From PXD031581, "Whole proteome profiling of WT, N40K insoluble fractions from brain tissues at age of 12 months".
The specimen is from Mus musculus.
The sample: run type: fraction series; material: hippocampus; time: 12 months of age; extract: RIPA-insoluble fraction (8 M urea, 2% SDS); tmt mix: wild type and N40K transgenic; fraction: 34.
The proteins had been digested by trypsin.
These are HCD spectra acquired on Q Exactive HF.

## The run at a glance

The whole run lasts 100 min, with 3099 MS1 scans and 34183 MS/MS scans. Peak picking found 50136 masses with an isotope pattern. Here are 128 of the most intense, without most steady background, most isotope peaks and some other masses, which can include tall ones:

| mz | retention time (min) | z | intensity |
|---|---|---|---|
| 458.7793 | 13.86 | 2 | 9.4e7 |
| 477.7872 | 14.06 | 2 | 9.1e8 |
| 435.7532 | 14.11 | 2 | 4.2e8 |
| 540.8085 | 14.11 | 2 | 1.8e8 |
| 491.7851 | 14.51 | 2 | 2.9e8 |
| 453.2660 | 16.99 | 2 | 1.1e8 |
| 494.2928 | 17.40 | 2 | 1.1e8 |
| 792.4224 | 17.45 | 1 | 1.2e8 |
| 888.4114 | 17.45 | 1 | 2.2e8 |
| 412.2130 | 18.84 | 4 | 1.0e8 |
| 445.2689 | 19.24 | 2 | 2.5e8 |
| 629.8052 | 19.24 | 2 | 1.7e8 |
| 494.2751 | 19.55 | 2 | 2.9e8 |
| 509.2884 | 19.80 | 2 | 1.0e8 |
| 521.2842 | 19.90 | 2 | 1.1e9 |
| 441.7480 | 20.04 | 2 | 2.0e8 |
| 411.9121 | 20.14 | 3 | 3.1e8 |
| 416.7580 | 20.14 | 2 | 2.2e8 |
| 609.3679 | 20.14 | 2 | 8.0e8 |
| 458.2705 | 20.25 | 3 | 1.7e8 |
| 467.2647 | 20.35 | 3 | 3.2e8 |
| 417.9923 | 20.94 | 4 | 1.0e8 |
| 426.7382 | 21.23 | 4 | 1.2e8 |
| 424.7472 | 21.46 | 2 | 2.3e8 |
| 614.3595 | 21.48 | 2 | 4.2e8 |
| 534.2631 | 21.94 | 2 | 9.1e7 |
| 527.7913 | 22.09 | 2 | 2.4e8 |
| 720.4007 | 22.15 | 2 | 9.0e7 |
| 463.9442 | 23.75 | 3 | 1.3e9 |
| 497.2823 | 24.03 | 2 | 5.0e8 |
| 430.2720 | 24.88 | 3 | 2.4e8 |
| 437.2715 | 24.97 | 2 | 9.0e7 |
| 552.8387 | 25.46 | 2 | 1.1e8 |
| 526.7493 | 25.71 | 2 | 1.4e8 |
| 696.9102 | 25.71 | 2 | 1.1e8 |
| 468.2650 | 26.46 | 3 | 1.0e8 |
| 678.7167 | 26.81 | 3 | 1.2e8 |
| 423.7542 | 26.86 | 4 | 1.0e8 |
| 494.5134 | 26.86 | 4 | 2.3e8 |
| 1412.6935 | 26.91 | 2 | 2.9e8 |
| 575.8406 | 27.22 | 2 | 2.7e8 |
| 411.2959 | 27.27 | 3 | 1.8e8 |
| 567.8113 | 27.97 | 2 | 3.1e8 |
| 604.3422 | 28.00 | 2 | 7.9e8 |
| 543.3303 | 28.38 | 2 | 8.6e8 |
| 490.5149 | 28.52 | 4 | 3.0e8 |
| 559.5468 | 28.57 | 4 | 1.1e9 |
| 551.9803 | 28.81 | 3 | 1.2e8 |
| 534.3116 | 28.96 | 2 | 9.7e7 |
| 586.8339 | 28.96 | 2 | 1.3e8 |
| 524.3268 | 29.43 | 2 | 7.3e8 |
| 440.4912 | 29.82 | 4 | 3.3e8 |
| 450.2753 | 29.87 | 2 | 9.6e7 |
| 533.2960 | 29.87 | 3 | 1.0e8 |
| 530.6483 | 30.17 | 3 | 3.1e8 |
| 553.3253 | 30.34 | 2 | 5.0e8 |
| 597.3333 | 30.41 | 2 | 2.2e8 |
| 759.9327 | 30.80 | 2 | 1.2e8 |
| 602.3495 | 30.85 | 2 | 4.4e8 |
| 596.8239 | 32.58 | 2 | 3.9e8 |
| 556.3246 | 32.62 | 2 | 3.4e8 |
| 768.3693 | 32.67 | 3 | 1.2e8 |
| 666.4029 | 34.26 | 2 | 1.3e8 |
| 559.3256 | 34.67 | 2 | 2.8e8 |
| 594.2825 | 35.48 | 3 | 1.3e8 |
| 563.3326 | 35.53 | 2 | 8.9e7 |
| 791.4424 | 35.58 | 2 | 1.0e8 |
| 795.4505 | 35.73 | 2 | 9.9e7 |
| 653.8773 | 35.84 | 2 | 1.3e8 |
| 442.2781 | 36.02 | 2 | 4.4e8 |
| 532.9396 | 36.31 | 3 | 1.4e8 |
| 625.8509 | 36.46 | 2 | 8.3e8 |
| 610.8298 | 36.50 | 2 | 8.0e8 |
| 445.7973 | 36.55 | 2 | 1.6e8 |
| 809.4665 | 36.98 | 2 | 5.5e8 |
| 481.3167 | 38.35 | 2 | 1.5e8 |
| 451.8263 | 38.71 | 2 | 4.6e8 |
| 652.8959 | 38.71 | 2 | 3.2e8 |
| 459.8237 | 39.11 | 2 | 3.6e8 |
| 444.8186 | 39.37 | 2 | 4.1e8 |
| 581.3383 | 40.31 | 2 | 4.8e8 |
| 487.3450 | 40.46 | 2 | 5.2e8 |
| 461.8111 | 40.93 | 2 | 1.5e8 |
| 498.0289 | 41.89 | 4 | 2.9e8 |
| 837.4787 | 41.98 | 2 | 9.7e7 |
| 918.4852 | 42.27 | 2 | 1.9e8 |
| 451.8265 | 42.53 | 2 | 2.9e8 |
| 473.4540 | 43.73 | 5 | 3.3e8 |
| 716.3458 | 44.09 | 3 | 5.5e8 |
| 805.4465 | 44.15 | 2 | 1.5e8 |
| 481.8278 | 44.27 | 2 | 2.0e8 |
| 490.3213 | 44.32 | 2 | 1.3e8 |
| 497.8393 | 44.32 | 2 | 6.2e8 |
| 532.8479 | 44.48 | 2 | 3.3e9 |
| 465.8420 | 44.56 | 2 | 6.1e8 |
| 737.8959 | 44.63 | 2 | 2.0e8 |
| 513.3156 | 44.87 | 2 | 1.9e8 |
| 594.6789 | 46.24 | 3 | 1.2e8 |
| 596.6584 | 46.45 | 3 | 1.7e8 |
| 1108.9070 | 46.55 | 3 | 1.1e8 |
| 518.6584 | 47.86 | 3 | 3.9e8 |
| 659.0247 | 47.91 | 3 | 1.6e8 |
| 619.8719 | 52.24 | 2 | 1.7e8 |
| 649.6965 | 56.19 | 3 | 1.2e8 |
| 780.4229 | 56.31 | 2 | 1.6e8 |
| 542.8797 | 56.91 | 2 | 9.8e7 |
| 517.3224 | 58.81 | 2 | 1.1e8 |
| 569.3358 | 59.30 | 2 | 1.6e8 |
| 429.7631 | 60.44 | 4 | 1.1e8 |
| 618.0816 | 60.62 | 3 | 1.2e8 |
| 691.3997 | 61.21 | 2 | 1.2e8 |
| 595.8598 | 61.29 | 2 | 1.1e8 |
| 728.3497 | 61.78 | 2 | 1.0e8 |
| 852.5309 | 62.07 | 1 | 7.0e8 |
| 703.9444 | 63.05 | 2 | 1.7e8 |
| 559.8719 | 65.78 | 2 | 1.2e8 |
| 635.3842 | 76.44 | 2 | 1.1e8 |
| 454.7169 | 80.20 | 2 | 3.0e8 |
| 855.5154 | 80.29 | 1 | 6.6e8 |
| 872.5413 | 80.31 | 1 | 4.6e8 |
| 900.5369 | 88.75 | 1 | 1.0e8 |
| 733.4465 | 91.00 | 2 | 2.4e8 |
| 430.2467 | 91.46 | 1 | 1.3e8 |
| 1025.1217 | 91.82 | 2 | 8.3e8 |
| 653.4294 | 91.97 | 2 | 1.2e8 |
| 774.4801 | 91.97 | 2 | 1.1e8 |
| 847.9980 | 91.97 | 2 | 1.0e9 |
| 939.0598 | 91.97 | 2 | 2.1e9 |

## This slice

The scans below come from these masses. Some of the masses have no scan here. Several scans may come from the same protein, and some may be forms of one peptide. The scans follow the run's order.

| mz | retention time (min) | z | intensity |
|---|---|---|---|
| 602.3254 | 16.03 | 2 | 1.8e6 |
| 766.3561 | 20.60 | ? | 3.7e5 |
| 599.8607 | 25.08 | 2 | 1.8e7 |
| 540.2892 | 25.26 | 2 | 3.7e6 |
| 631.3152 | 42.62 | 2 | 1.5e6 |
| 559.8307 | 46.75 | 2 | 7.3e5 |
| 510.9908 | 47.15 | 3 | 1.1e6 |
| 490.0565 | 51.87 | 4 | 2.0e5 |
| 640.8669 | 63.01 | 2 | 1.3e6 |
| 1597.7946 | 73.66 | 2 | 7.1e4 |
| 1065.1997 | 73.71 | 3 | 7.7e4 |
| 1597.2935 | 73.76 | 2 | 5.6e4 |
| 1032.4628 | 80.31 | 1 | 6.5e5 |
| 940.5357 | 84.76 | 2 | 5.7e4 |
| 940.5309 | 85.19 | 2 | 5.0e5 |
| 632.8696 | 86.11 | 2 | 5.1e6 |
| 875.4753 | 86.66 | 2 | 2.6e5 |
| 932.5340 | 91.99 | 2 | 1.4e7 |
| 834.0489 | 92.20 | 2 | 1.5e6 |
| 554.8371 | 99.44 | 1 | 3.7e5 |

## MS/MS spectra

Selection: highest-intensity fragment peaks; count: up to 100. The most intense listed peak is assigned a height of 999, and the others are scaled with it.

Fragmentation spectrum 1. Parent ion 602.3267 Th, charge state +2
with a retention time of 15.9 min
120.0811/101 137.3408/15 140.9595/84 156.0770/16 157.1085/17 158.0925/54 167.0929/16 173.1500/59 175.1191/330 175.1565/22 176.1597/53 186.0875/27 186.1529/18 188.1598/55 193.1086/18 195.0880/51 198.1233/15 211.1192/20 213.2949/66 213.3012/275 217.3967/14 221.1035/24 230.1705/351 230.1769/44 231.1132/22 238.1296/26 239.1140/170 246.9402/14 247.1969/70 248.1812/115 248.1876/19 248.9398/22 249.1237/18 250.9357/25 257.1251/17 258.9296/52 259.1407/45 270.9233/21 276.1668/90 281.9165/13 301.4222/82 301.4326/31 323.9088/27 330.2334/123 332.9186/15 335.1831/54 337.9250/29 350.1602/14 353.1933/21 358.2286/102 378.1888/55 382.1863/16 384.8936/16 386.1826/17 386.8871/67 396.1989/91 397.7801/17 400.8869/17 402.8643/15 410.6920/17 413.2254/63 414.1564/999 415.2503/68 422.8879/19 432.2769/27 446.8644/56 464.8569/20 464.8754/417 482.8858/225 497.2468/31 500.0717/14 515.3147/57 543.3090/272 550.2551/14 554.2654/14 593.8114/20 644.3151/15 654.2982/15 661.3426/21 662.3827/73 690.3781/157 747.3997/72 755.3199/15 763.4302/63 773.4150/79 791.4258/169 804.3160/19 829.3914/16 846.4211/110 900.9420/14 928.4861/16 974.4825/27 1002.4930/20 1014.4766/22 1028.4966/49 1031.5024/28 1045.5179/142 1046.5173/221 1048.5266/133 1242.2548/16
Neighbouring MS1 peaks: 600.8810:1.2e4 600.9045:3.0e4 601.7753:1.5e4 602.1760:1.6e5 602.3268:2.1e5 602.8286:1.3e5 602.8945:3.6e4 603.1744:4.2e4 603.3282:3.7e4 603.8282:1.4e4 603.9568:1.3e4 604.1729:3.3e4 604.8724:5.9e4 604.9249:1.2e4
Best match: [TMT6plex]-QGQFTHTR, 99%
Ions assigned: imm F at 120.08, y1-18 at 157.11, y1-17 at 158.09, y1 at 175.12, intact tag at 230.17, y4-17^2 at 249.12, y2-17 at 259.14, y2 at 276.17, a1 at 330.23, b1 at 358.23, int(FTH) at 386.18, y3-17 at 396.20, y3 at 413.23, b2 at 415.25, y4-17 at 497.25, a3 at 515.31, b3 at 543.31, p-17^2 at 593.81, y5-17 at 644.32, y5 at 661.34, a4 at 662.38, b4 at 690.38, a5 at 763.43, b5-18 at 773.42, b5 at 791.43, y7-17 at 829.39, y7 at 846.42, b6 at 928.49

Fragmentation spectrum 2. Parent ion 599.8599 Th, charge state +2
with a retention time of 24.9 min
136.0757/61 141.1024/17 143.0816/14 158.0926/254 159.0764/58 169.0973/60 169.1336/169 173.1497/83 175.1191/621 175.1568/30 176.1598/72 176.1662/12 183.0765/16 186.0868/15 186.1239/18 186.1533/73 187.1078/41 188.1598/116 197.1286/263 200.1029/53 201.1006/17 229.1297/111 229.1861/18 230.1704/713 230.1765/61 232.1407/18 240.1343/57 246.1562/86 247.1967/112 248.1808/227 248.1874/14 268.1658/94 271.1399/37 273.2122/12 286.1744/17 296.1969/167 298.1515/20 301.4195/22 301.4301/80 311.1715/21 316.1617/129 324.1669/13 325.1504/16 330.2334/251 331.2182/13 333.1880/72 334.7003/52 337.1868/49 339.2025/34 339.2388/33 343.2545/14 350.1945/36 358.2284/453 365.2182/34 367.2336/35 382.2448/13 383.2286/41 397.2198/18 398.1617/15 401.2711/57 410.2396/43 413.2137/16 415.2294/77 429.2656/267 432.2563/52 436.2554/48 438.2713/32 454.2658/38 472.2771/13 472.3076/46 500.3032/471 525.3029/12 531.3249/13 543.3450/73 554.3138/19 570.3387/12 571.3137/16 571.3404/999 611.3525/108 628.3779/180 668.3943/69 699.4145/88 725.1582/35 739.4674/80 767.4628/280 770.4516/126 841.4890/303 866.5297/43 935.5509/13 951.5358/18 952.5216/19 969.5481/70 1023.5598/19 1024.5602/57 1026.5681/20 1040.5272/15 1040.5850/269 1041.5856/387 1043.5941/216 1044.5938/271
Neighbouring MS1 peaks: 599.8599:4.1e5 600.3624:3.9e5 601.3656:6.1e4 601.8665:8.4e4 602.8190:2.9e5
Best match: [TMT6plex]-QAAAPVVSAR, 99%
Ions assigned: int(AP-28) at 141.10, int(AA) at 143.08, y1-17 at 158.09, int(SA) at 159.08, int(AP) at 169.10, int(PV-28) at 169.13, y1 at 175.12, int(VS) at 187.11, int(PV) at 197.13, y2-17 at 229.13, intact tag at 230.17, int(AAP) at 240.13, y2 at 246.16, int(APV) at 268.17, int(VVS) at 286.17, int(PVV) at 296.20, int(AAAP) at 311.17, y3-17 at 316.16, a1 at 330.23, y3 at 333.19, int(AAPV) at 339.20, b1 at 358.23, int(APVV) at 367.23, int(PVVS) at 383.23, a2 at 401.27, y4-17 at 415.23, b2 at 429.27, y4 at 432.26, int(PVVSA) at 454.27, a3 at 472.31, b3 at 500.30, y5 at 531.32, a4 at 543.35, b4-17 at 554.31, b4 at 571.34, y6-17 at 611.35, y6 at 628.38, b5 at 668.39, y7 at 699.41, a6 at 739.47, b6 at 767.46, y8 at 770.45, y9 at 841.49, b7 at 866.53, b8-18 at 935.55

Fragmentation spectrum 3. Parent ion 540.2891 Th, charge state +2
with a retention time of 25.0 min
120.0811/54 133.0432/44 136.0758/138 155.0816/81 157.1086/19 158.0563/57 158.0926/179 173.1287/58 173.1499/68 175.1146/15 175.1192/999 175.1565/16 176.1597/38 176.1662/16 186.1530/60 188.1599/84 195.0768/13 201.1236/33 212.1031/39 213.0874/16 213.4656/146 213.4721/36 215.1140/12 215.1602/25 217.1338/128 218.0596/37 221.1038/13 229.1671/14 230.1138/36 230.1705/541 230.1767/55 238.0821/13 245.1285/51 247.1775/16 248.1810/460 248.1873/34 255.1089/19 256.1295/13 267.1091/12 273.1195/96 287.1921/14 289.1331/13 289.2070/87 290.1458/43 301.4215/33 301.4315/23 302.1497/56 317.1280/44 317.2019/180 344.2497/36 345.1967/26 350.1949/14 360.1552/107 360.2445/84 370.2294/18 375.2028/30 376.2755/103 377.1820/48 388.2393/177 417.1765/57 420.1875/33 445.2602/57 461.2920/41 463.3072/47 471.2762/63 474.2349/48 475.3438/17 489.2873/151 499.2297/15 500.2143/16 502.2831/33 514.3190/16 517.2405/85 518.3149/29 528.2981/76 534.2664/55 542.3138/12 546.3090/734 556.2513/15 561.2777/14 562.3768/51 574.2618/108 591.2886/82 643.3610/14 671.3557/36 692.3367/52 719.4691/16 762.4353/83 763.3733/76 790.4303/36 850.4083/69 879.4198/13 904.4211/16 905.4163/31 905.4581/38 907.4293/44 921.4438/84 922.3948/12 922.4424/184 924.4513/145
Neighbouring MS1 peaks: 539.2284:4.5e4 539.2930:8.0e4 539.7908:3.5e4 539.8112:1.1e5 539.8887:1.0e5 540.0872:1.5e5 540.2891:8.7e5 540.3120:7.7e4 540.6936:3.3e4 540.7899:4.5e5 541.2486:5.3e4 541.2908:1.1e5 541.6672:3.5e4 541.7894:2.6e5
Best match: [TMT6plex]-SATGPFDR, 99%
Ions assigned: imm F at 120.08, int(GP) at 155.08, y1-18 at 157.11, y1-17 at 158.09, y1 at 175.12, int(ATG-18) at 212.10, int(PF-28) at 217.13, int(ATG) at 230.11, intact tag at 230.17, int(PF) at 245.13, int(TGP) at 256.13, y2-17 at 273.12, a1 at 289.21, y2 at 290.15, int(GPF) at 302.15, b1 at 317.20, int(PFD) at 360.16, a2 at 360.24, b2-18 at 370.23, b2 at 388.24, int(GPFD) at 417.18, y3-17 at 420.19, a3 at 461.29, b3-18 at 471.28, b3 at 489.29, y4-17 at 517.24, a4 at 518.31, b4-18 at 528.30, y4 at 534.27, b4 at 546.31, y5-17 at 574.26, y5 at 591.29, b5 at 643.36, y6 at 692.34, a6 at 762.44, y7 at 763.37, b6 at 790.43, b7 at 905.46

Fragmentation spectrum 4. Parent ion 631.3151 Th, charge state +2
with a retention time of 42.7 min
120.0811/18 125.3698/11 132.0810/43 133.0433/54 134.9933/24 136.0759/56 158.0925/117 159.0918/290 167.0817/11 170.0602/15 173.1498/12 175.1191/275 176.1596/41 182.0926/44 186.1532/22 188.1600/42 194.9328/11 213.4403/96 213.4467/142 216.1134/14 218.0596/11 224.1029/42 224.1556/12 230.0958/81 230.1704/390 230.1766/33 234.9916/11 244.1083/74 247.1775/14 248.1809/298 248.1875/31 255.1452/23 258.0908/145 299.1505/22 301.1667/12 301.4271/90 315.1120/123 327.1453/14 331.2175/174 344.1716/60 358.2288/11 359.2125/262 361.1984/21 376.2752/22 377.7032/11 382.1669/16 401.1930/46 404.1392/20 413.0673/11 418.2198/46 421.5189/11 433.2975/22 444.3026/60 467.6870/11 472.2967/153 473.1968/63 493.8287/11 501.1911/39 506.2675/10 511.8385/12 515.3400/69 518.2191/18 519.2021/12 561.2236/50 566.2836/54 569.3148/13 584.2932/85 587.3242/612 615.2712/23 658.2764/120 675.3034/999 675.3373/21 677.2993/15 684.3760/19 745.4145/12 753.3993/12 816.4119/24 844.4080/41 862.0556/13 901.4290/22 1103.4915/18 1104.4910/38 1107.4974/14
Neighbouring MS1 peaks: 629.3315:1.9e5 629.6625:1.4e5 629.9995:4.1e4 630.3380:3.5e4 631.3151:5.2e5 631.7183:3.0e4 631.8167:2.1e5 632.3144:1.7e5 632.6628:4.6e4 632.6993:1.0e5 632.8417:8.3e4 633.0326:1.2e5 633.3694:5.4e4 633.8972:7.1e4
Best match: [TMT6plex]-EIDPC[Carbamidomethyl]GWR, 99%
Ions assigned: imm C(cam) at 133.04, y1-17 at 158.09, imm W at 159.09, y1 at 175.12, int(GW-28) at 216.11, int(C[Carbamidomethyl]G) at 218.06, int(PC[Carbamidomethyl]-28) at 230.10, intact tag at 230.17, int(GW) at 244.11, int(PC[Carbamidomethyl]) at 258.09, int(PC[Carbamidomethyl]G) at 315.11, a1 at 331.22, y2-17 at 344.17, b1 at 359.21, y2 at 361.20, y3-17 at 401.19, int(C[Carbamidomethyl]GW) at 404.14, y3 at 418.22, a2 at 444.30, b2 at 472.30, int(PC[Carbamidomethyl]GW) at 501.19, y4-17 at 561.22, b3-18 at 569.31, b3 at 587.32, y5-17 at 658.28, y5 at 675.30, b4 at 684.38, a5 at 816.41, b5 at 844.41, b6 at 901.43

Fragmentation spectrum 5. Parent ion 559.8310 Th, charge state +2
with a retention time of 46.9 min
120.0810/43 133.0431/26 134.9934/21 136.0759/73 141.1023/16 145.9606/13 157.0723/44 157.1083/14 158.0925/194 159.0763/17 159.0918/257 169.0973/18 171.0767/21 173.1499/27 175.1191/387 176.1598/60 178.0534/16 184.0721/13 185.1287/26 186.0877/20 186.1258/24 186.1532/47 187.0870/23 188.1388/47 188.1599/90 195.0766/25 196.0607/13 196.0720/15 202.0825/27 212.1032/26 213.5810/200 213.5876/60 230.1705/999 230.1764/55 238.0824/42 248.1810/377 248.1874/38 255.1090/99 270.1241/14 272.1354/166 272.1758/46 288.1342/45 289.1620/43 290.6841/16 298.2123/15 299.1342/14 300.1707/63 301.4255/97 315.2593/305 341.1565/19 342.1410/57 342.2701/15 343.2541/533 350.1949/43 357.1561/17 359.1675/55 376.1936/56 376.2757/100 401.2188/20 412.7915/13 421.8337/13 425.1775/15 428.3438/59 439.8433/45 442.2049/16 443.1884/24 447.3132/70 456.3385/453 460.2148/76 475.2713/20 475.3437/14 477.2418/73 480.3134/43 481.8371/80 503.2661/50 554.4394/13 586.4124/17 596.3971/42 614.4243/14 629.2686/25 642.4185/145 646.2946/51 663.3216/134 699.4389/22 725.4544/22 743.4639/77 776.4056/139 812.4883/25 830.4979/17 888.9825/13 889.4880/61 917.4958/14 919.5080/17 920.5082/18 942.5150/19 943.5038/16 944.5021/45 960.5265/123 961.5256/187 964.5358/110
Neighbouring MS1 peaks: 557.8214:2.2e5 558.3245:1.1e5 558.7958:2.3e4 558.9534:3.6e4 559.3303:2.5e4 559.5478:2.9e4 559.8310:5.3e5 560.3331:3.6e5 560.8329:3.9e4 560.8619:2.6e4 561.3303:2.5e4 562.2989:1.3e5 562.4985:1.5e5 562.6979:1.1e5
Best match: [TMT6plex]-LIWTSNR, 99%
Ions assigned: y1-18 at 157.11, y1-17 at 158.09, imm W at 159.09, y1 at 175.12, int(SN-18) at 184.07, int(SN) at 202.08, intact tag at 230.17, int(WT-18) at 270.12, y2-17 at 272.14, int(IW-28) at 272.18, int(WT) at 288.13, y2 at 289.16, int(IW) at 300.17, a1 at 315.26, b1 at 343.25, y3-17 at 359.17, y3 at 376.19, int(IWT) at 401.22, a2 at 428.34, b2 at 456.34, y4-17 at 460.21, y4 at 477.24, a3 at 614.42, b3 at 642.42, y5-17 at 646.29, y5 at 663.32, b4-18 at 725.45, b4 at 743.46, y6 at 776.41, b5-18 at 812.49, b5 at 830.50

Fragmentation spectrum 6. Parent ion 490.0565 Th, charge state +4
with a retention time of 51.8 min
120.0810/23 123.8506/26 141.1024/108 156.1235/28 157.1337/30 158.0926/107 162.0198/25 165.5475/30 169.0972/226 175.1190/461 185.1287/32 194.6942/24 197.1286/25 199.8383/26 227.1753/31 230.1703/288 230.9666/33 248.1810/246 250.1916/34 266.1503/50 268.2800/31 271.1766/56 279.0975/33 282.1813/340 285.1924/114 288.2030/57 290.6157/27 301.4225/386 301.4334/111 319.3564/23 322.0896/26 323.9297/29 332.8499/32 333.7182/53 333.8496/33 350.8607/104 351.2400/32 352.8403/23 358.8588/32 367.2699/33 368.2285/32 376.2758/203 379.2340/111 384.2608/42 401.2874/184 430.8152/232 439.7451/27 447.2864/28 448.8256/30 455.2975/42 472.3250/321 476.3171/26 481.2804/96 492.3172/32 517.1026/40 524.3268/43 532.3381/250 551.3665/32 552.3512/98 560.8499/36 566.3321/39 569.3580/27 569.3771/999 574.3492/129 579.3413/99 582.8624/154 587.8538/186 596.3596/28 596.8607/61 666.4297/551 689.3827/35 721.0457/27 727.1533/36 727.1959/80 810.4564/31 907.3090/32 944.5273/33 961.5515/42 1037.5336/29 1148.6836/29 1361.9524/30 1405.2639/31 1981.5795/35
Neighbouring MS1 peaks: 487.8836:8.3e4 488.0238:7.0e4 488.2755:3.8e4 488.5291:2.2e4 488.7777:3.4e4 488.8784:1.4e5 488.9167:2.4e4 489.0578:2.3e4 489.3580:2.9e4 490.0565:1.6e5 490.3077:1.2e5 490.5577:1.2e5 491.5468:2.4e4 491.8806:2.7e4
Best match: [TMT6plex]-RRGPPGAGLTVPPALLR, 99%
Ions assigned: int(PA-28) at 141.10, int(AL-28) at 157.13, y1-17 at 158.09, int(PA) at 169.10, y1 at 175.12, int(AL) at 185.13, int(VP) at 197.13, int(LL) at 227.18, intact tag at 230.17, int(PPA) at 266.15, y2-17 at 271.18, int(PAL) at 282.18, y5^2 at 285.19, y2 at 288.20, y6^2 at 333.72, int(PPAL) at 379.23, y3-17 at 384.26, y3 at 401.29, y4-17 at 455.30, y4 at 472.33, b8-17^2 at 481.28, int(PPALL) at 492.32, y5-17 at 552.35, y5 at 569.38, y12-17^2 at 574.35, y12^2 at 582.86, b10-18^2 at 587.85, b10^2 at 596.86, y6 at 666.43, b8-17 at 961.55

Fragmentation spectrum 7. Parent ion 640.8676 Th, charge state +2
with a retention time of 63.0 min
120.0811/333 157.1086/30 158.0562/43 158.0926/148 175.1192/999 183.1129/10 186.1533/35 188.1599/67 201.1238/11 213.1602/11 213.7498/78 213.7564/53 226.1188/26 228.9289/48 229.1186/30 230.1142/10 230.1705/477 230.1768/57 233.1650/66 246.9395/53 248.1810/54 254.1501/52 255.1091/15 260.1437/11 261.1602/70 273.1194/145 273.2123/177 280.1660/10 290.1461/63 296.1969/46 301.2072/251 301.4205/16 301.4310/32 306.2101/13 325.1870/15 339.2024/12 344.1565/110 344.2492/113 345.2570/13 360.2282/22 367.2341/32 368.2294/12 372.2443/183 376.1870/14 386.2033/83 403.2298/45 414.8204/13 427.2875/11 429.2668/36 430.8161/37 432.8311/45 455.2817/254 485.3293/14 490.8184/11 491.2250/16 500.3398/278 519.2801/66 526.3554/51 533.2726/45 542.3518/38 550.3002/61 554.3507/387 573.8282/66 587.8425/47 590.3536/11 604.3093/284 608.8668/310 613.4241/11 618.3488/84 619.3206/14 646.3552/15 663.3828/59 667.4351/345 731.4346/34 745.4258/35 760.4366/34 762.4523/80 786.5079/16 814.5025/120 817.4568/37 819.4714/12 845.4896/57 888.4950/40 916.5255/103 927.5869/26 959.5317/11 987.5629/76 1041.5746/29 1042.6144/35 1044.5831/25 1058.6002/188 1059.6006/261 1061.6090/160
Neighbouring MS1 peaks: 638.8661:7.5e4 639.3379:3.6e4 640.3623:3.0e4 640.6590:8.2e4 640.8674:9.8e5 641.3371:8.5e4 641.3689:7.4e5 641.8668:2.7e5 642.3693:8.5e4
Best match: [TMT6plex]-AAM[Oxidation]VLFLDR, 99%
Ions assigned: imm F at 120.08, y1-18 at 157.11, y1-17 at 158.09, y1 at 175.12, intact tag at 230.17, y2-17 at 273.12, a1 at 273.21, y2 at 290.15, b1 at 301.21, a2 at 344.25, int(VLF) at 360.23, b2 at 372.24, int(FLD) at 376.19, y3-17 at 386.20, y3 at 403.23, b3-64 at 455.28, b3 at 519.28, y4-17 at 533.27, y4 at 550.30, b4-64 at 554.35, a4 at 590.35, p-64^2 at 608.87, b4 at 618.35, y5-17 at 646.36, y5 at 663.38, b5-64 at 667.44, b5 at 731.43, y6-17 at 745.43, y6 at 762.45, b6-64 at 814.50, y7-64 at 845.49, y8-64 at 916.53, b7-64 at 927.59, b8-64 at 1042.61

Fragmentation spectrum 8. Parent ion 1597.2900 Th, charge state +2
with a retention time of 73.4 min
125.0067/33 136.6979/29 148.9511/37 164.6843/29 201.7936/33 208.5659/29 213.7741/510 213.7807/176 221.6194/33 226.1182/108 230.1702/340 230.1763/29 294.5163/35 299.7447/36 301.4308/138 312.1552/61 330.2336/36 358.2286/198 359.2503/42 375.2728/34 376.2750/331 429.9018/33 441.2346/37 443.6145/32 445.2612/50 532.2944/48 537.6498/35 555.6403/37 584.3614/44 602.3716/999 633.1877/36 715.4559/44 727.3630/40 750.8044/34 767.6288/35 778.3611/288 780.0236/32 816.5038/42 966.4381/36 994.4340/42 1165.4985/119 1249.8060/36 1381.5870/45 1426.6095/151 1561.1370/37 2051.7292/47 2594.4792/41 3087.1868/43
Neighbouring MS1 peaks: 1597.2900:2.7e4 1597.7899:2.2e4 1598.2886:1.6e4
Best match: [TMT6plex]-QSSMDSEGNFNPQPVDTSNITIPEK[TMT6plex], 90%
Ions assigned: int(PQ) at 226.12, intact tag at 230.17, int(PVD) at 312.16, a1 at 330.23, b1 at 358.23, y1-17 at 359.25, y1 at 376.28, int(TIPE) at 441.23, b2 at 445.26, b3 at 532.29, y3-18 at 584.36, y3 at 602.37, y4 at 715.46, b5 at 778.36, y5 at 816.50, a7 at 966.44, b7 at 994.43, b9 at 1165.50, b11 at 1426.61

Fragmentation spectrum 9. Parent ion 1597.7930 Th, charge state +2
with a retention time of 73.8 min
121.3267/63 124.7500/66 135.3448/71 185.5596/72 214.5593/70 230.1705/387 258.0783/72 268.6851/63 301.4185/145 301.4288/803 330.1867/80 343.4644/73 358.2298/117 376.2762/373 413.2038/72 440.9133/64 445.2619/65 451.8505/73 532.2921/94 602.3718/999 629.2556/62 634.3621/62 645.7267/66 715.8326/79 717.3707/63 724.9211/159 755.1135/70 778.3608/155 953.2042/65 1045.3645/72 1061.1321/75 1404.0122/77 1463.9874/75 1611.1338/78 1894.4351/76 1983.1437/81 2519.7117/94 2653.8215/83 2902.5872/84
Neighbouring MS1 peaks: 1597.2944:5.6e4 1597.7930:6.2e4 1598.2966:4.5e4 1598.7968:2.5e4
Best match: [TMT6plex]-QSSMDSEGNFNPQPVDTSNITIPEK[TMT6plex] with an M+1 precursor, 85%
Ions assigned: intact tag at 230.17, b1 at 358.23, y1 at 376.28, int(PVDT) at 413.20, b2 at 445.26, b3 at 532.29, y3 at 602.37, b5 at 778.36

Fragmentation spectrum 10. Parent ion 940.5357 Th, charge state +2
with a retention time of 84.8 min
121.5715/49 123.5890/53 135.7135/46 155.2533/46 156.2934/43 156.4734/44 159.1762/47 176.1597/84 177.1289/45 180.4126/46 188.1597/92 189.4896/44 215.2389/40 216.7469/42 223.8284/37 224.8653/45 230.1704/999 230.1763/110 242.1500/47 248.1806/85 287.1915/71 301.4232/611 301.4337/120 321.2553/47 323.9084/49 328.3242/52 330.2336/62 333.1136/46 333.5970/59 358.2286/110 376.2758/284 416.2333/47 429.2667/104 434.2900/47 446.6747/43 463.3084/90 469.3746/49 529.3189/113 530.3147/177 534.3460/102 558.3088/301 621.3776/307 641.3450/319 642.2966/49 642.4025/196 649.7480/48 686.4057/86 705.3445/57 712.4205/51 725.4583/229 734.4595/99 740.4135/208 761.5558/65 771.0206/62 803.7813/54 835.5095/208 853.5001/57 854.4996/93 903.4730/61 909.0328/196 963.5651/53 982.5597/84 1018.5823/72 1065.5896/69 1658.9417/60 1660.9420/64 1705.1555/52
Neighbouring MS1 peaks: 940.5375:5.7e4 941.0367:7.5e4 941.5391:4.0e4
Best match: [TMT6plex]-GAAEM[Oxidation]VLQTISASK[TMT6plex], 99%
Ions assigned: intact tag at 230.17, b1 at 287.19, a2 at 330.23, b2 at 358.23, y1 at 376.28, b3 at 429.27, y2 at 463.31, y8-17^2 at 530.31, y3 at 534.35, b4 at 558.31, y4 at 621.38, b5-64 at 641.35, b5 at 705.34, y5 at 734.46, b6-64 at 740.41, y6 at 835.51, b7-64 at 853.50, y7 at 963.57

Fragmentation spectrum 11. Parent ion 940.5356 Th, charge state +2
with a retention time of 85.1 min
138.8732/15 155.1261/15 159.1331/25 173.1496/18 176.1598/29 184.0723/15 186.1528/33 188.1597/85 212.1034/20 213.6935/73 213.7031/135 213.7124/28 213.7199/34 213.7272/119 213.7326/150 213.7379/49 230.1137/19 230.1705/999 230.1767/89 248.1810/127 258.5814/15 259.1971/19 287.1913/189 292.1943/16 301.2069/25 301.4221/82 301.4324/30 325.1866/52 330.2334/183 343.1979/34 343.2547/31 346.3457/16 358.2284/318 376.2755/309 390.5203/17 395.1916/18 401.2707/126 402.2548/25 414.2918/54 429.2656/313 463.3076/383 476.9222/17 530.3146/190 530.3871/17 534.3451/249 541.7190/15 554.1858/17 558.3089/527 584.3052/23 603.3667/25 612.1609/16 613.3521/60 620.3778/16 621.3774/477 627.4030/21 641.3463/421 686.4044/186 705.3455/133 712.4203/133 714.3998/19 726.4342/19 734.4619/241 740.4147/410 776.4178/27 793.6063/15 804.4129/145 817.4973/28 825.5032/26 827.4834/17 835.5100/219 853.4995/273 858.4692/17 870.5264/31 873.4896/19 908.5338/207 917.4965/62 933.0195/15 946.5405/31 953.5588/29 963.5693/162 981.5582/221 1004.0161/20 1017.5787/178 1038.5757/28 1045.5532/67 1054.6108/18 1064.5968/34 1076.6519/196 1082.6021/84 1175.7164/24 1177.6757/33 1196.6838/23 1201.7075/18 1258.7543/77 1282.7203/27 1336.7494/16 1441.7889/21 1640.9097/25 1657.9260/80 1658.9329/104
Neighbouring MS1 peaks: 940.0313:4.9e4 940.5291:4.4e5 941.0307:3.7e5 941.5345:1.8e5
The same precursor as scan 10 and at about the same time. The peaks in common include that scan's b5, y1, y2, y3, y4, y5, y6 and y7.
Best match: [TMT6plex]-GAAEM[Oxidation]VLQTISASK[TMT6plex], 99%
Ions assigned: int(QT-18) at 212.10, int(QT) at 230.11, intact tag at 230.17, a1 at 259.20, b1 at 287.19, int(LQT-18) at 325.19, a2 at 330.23, int(LQT) at 343.20, b2 at 358.23, y1 at 376.28, a3 at 401.27, b3 at 429.27, y2 at 463.31, y8-17^2 at 530.31, y3 at 534.35, b4 at 558.31, y4-18 at 603.37, y4 at 621.38, b5-64 at 641.35, b5 at 705.35, y5 at 734.46, b6-64 at 740.41, a6 at 776.42, b6 at 804.41, y6-18 at 817.50, y6 at 835.51, b7-64 at 853.50, p-64^2 at 908.53, b7 at 917.50, y7-17 at 946.54, y7 at 963.57, b8-64 at 981.56, b8 at 1045.55, y8 at 1076.65, b9-64 at 1082.60, y9 at 1175.72, y10-64 at 1258.75, b11-64 at 1282.72

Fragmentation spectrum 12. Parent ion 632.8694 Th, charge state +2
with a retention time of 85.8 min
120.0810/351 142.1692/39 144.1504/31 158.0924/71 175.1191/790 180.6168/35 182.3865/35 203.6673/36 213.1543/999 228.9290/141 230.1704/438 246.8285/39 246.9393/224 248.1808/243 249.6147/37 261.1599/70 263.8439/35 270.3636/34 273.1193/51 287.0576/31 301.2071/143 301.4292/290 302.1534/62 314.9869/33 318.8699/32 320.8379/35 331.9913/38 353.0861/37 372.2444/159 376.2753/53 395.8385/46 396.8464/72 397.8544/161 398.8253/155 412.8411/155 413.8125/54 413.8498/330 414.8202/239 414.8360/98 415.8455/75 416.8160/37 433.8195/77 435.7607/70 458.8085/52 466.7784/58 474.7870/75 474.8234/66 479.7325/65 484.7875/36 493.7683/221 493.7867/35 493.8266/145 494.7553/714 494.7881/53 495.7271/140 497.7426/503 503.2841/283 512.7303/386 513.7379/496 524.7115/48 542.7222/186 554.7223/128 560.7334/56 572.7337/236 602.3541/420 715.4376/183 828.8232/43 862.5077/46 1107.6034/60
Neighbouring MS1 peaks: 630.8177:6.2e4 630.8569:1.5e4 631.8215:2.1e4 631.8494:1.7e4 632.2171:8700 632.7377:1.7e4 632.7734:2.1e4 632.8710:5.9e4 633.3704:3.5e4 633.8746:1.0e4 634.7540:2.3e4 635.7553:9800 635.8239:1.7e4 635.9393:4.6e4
Against scan 7, this peptide measures about 16.00 Da lighter. Shared peaks include scan 7's b1, b2 and y1. Shifted by that mass: that scan's b3 to 503.28, b4 to 602.35, b5 to 715.44.
Best match: [TMT6plex]-AAMVLFLDR, 99%
Ions assigned: imm F at 120.08, y1-17 at 158.09, y1 at 175.12, intact tag at 230.17, y2-17 at 273.12, b1 at 301.21, int(AMV) at 302.15, b2 at 372.24, b3 at 503.28, b4 at 602.35, b5 at 715.44, b6 at 862.51

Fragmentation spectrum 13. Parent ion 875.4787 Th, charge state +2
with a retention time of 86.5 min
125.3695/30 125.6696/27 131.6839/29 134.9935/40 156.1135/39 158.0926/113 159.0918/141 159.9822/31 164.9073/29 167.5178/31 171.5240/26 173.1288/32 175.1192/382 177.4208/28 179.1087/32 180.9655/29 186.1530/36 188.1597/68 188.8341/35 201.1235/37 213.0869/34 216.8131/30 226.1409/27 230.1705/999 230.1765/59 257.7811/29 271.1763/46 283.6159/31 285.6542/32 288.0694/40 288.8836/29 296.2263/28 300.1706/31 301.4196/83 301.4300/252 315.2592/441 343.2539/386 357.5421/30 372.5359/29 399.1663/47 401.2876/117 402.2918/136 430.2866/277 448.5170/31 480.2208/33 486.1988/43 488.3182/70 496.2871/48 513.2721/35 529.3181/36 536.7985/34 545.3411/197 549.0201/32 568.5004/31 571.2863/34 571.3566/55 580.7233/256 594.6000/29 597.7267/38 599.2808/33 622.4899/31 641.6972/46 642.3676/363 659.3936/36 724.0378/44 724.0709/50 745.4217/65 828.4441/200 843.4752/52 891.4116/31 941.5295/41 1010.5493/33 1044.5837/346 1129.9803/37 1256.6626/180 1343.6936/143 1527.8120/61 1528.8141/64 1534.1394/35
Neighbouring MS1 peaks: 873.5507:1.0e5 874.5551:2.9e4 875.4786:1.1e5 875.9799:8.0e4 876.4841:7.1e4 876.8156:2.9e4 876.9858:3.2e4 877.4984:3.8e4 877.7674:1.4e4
Best match: [TMT6plex]-ISPDWISSM[Oxidation]SIIR, 99%
Ions assigned: y1-17 at 158.09, imm W at 159.09, y1 at 175.12, intact tag at 230.17, y2-17 at 271.18, a1 at 315.26, b1 at 343.25, int(PDW) at 399.17, y3 at 401.29, a2 at 402.29, b2 at 430.29, int(SPDW) at 486.20, y4 at 488.32, y5-64 at 571.36, int(PDWIS) at 599.28, b4 at 642.37, y7-64 at 745.42, b5 at 828.44, p-64^2 at 843.48, b6 at 941.53, b7-18 at 1010.55, y9-64 at 1044.58, y11-64 at 1256.66, y12-64 at 1343.69

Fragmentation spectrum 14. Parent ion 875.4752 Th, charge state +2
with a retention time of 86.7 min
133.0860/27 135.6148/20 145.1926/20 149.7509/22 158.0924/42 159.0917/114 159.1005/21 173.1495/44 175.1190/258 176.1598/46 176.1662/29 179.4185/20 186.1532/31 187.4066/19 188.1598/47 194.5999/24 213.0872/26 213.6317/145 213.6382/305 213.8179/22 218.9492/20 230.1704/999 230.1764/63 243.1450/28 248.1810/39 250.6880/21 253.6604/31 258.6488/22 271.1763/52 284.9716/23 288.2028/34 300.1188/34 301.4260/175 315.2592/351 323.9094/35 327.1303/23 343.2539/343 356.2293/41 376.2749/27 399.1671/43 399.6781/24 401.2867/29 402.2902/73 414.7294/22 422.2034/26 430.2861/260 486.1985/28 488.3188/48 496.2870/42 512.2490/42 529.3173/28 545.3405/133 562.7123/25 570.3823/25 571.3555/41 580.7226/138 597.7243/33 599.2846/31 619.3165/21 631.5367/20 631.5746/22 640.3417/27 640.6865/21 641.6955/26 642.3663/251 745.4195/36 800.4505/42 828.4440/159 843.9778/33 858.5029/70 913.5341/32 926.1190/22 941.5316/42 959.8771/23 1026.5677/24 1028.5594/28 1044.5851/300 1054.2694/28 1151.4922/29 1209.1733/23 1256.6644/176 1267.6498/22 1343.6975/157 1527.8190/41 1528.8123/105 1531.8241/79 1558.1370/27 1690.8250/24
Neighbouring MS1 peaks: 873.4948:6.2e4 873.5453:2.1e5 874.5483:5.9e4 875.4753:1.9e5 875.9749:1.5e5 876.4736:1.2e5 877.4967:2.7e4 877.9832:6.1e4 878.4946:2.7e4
The same precursor as scan 13 and at about the same time. Recurring here: scan 13's b1, b2, b4, b5, b6, y1, y3 and y4.
Best match: [TMT6plex]-ISPDWISSM[Oxidation]SIIR, 99%
Ions assigned: y1-17 at 158.09, imm W at 159.09, y1 at 175.12, intact tag at 230.17, y2-17 at 271.18, y2 at 288.20, int(SPD) at 300.12, a1 at 315.26, b1 at 343.25, int(PDW) at 399.17, y3 at 401.29, a2 at 402.29, b2 at 430.29, int(SPDW) at 486.20, y4 at 488.32, int(PDWI) at 512.25, y5-64 at 571.36, int(PDWIS) at 599.28, b4 at 642.37, y7-64 at 745.42, a5 at 800.45, b5 at 828.44, y8-64 at 858.50, a6 at 913.53, b6 at 941.53, b7 at 1028.56, y9-64 at 1044.59, y11-64 at 1256.66, y12-64 at 1343.70

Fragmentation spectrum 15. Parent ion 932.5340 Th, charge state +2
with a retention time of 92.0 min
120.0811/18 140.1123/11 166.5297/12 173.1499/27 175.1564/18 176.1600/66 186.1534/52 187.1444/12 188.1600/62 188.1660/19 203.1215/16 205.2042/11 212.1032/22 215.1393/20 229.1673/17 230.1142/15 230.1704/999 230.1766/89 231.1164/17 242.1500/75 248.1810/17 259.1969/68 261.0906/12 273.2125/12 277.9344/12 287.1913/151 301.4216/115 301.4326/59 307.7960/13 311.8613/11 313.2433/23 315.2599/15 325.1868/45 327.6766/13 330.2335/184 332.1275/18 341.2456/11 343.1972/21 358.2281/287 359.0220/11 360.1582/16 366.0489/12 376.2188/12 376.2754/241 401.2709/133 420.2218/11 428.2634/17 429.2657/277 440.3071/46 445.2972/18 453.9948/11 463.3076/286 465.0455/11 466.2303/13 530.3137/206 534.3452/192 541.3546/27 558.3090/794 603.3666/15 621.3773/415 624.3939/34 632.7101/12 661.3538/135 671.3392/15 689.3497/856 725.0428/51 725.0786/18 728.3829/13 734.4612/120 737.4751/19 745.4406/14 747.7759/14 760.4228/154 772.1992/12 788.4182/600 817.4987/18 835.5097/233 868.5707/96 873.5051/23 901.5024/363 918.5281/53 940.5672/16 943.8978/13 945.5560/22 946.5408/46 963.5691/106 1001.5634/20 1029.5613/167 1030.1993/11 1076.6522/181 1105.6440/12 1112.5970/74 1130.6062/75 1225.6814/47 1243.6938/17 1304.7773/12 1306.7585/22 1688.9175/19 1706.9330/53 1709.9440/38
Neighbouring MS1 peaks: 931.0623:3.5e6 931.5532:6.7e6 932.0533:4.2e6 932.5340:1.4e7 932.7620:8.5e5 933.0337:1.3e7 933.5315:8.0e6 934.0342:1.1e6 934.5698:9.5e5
Relative to scan 11, this peptide measures about 16.00 Da lighter. The peaks in common include that scan's y1, y2, y3, y4, y5, y6, y7 and y8. Moved by the same mass: scan 11's b5 to 689.35, b6 to 788.42, b7 to 901.50, b8 to 1029.56.
Best match: [TMT6plex]-GAAEMVLQTISASK[TMT6plex], 99%
Ions assigned: int(TI-28) at 187.14, int(MV-28) at 203.12, int(QT-18) at 212.10, int(TI) at 215.14, int(QT) at 230.11, intact tag at 230.17, int(MV) at 231.12, int(LQ) at 242.15, a1 at 259.20, int(EM) at 261.09, b1 at 287.19, int(LQT-18) at 325.19, a2 at 330.23, int(AEM) at 332.13, int(LQT) at 343.20, b2 at 358.23, int(EMV) at 360.16, y1 at 376.28, a3 at 401.27, b3 at 429.27, y2-18 at 445.30, y2 at 463.31, y8-17^2 at 530.31, y3 at 534.35, b4 at 558.31, y4-18 at 603.37, y4 at 621.38, a5 at 661.35, b5-18 at 671.34, b5 at 689.35, y5 at 734.46, a6 at 760.42, b6 at 788.42, y6-18 at 817.50, y6 at 835.51, a7 at 873.51, b7 at 901.50, y7-18 at 945.56, y7-17 at 946.54, y7 at 963.57, a8 at 1001.56, b8 at 1029.56, y8 at 1076.65, b9-18 at 1112.60, b9 at 1130.61, b10-18 at 1225.68, b10 at 1243.69, y10 at 1306.76

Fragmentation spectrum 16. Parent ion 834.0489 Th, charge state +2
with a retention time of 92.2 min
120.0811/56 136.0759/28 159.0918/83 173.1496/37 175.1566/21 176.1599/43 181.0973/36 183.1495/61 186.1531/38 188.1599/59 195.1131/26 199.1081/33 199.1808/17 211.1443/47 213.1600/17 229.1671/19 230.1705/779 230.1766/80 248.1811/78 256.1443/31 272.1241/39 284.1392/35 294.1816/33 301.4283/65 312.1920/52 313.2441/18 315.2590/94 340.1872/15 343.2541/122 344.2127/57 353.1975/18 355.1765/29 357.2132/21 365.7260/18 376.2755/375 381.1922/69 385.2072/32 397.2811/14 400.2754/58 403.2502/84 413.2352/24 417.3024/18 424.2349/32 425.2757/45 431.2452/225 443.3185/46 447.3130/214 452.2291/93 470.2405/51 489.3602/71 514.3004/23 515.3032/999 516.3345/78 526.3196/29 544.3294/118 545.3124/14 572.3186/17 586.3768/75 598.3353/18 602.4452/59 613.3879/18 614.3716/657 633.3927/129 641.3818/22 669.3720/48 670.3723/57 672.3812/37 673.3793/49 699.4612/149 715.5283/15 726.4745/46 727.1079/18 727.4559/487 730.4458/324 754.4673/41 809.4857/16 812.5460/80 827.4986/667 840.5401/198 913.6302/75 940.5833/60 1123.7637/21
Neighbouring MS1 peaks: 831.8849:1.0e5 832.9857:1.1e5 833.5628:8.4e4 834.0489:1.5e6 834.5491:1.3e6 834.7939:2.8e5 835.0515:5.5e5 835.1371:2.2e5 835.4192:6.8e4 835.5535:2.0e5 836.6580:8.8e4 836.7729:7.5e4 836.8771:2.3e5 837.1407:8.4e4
Best match: [TMT6plex]-NSIPIPTIIIK[TMT6plex], 99%
Ions assigned: intact tag at 230.17, b1 at 344.21, y1 at 376.28, y5-17^2 at 400.28, a2 at 403.25, b2-18 at 413.24, b2 at 431.25, y2 at 489.36, a3 at 516.33, b3-18 at 526.32, b3 at 544.33, y3 at 602.45, a4 at 613.39, b4 at 641.38, y4 at 715.53, a5 at 726.47, b5 at 754.47, y6 at 913.63, y8 at 1123.76

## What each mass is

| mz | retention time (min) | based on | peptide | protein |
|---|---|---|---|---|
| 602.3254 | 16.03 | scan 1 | [TMT6plex]-QGQFTHTR | Ryr2 |
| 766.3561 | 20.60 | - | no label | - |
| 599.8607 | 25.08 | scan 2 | [TMT6plex]-QAAAPVVSAR | Wdr7 |
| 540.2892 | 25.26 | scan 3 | [TMT6plex]-SATGPFDR | Tmod3 |
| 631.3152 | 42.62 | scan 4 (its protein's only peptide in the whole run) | [TMT6plex]-EIDPC[Carbamidomethyl]GWR | Strip2 (rests on one peptide) |
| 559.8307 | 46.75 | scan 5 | [TMT6plex]-LIWTSNR | Wdr7 |
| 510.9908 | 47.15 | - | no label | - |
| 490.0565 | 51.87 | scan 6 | [TMT6plex]-RRGPPGAGLTVPPALLR | Shank1 |
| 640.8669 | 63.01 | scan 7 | [TMT6plex]-AAM[Oxidation]VLFLDR | Ryr2 |
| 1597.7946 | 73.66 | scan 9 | [TMT6plex]-QSSMDSEGNFNPQPVDTSNITIPEK[TMT6plex] with an M+1 precursor | Ryr2 |
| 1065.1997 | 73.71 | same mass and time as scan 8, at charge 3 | [TMT6plex]-QSSMDSEGNFNPQPVDTSNITIPEK[TMT6plex] | Ryr2 |
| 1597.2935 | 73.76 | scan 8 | [TMT6plex]-QSSMDSEGNFNPQPVDTSNITIPEK[TMT6plex] | Ryr2 |
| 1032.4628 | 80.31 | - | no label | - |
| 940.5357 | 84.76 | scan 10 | [TMT6plex]-GAAEM[Oxidation]VLQTISASK[TMT6plex] | Ryr2 |
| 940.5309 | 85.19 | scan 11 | [TMT6plex]-GAAEM[Oxidation]VLQTISASK[TMT6plex] | Ryr2 |
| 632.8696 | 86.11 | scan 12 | [TMT6plex]-AAMVLFLDR | Ryr2 |
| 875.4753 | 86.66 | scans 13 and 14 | [TMT6plex]-ISPDWISSM[Oxidation]SIIR | Wdr7 |
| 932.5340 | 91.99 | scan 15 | [TMT6plex]-GAAEMVLQTISASK[TMT6plex] | Ryr2 |
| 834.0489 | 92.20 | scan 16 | [TMT6plex]-NSIPIPTIIIK[TMT6plex] | Shank1 |
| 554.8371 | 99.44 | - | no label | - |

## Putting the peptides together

- Scans 1, 7, 8, 9, 10, 11, 12 and 15: 4 peptides of Ryanodine receptor 2 (Ryr2, E9Q401). These scans cover residues 2465-2473, 2691-2715, 3076-3083 and 3734-3747 of its 4966 residues.
- Scans 2, 5, 13 and 14: 3 peptides of WD repeat-containing protein 7 (Wdr7, Q920I9). These scans cover residues 156-168, 949-958 and 1467-1473 of its 1489 residues.
- Scans 6 and 16: 2 peptides of SH3 and multiple ankyrin repeat domains protein 1 (Shank1, D3YZU1). These scans cover residues 420-436 and 1158-1168 of its 2167 residues.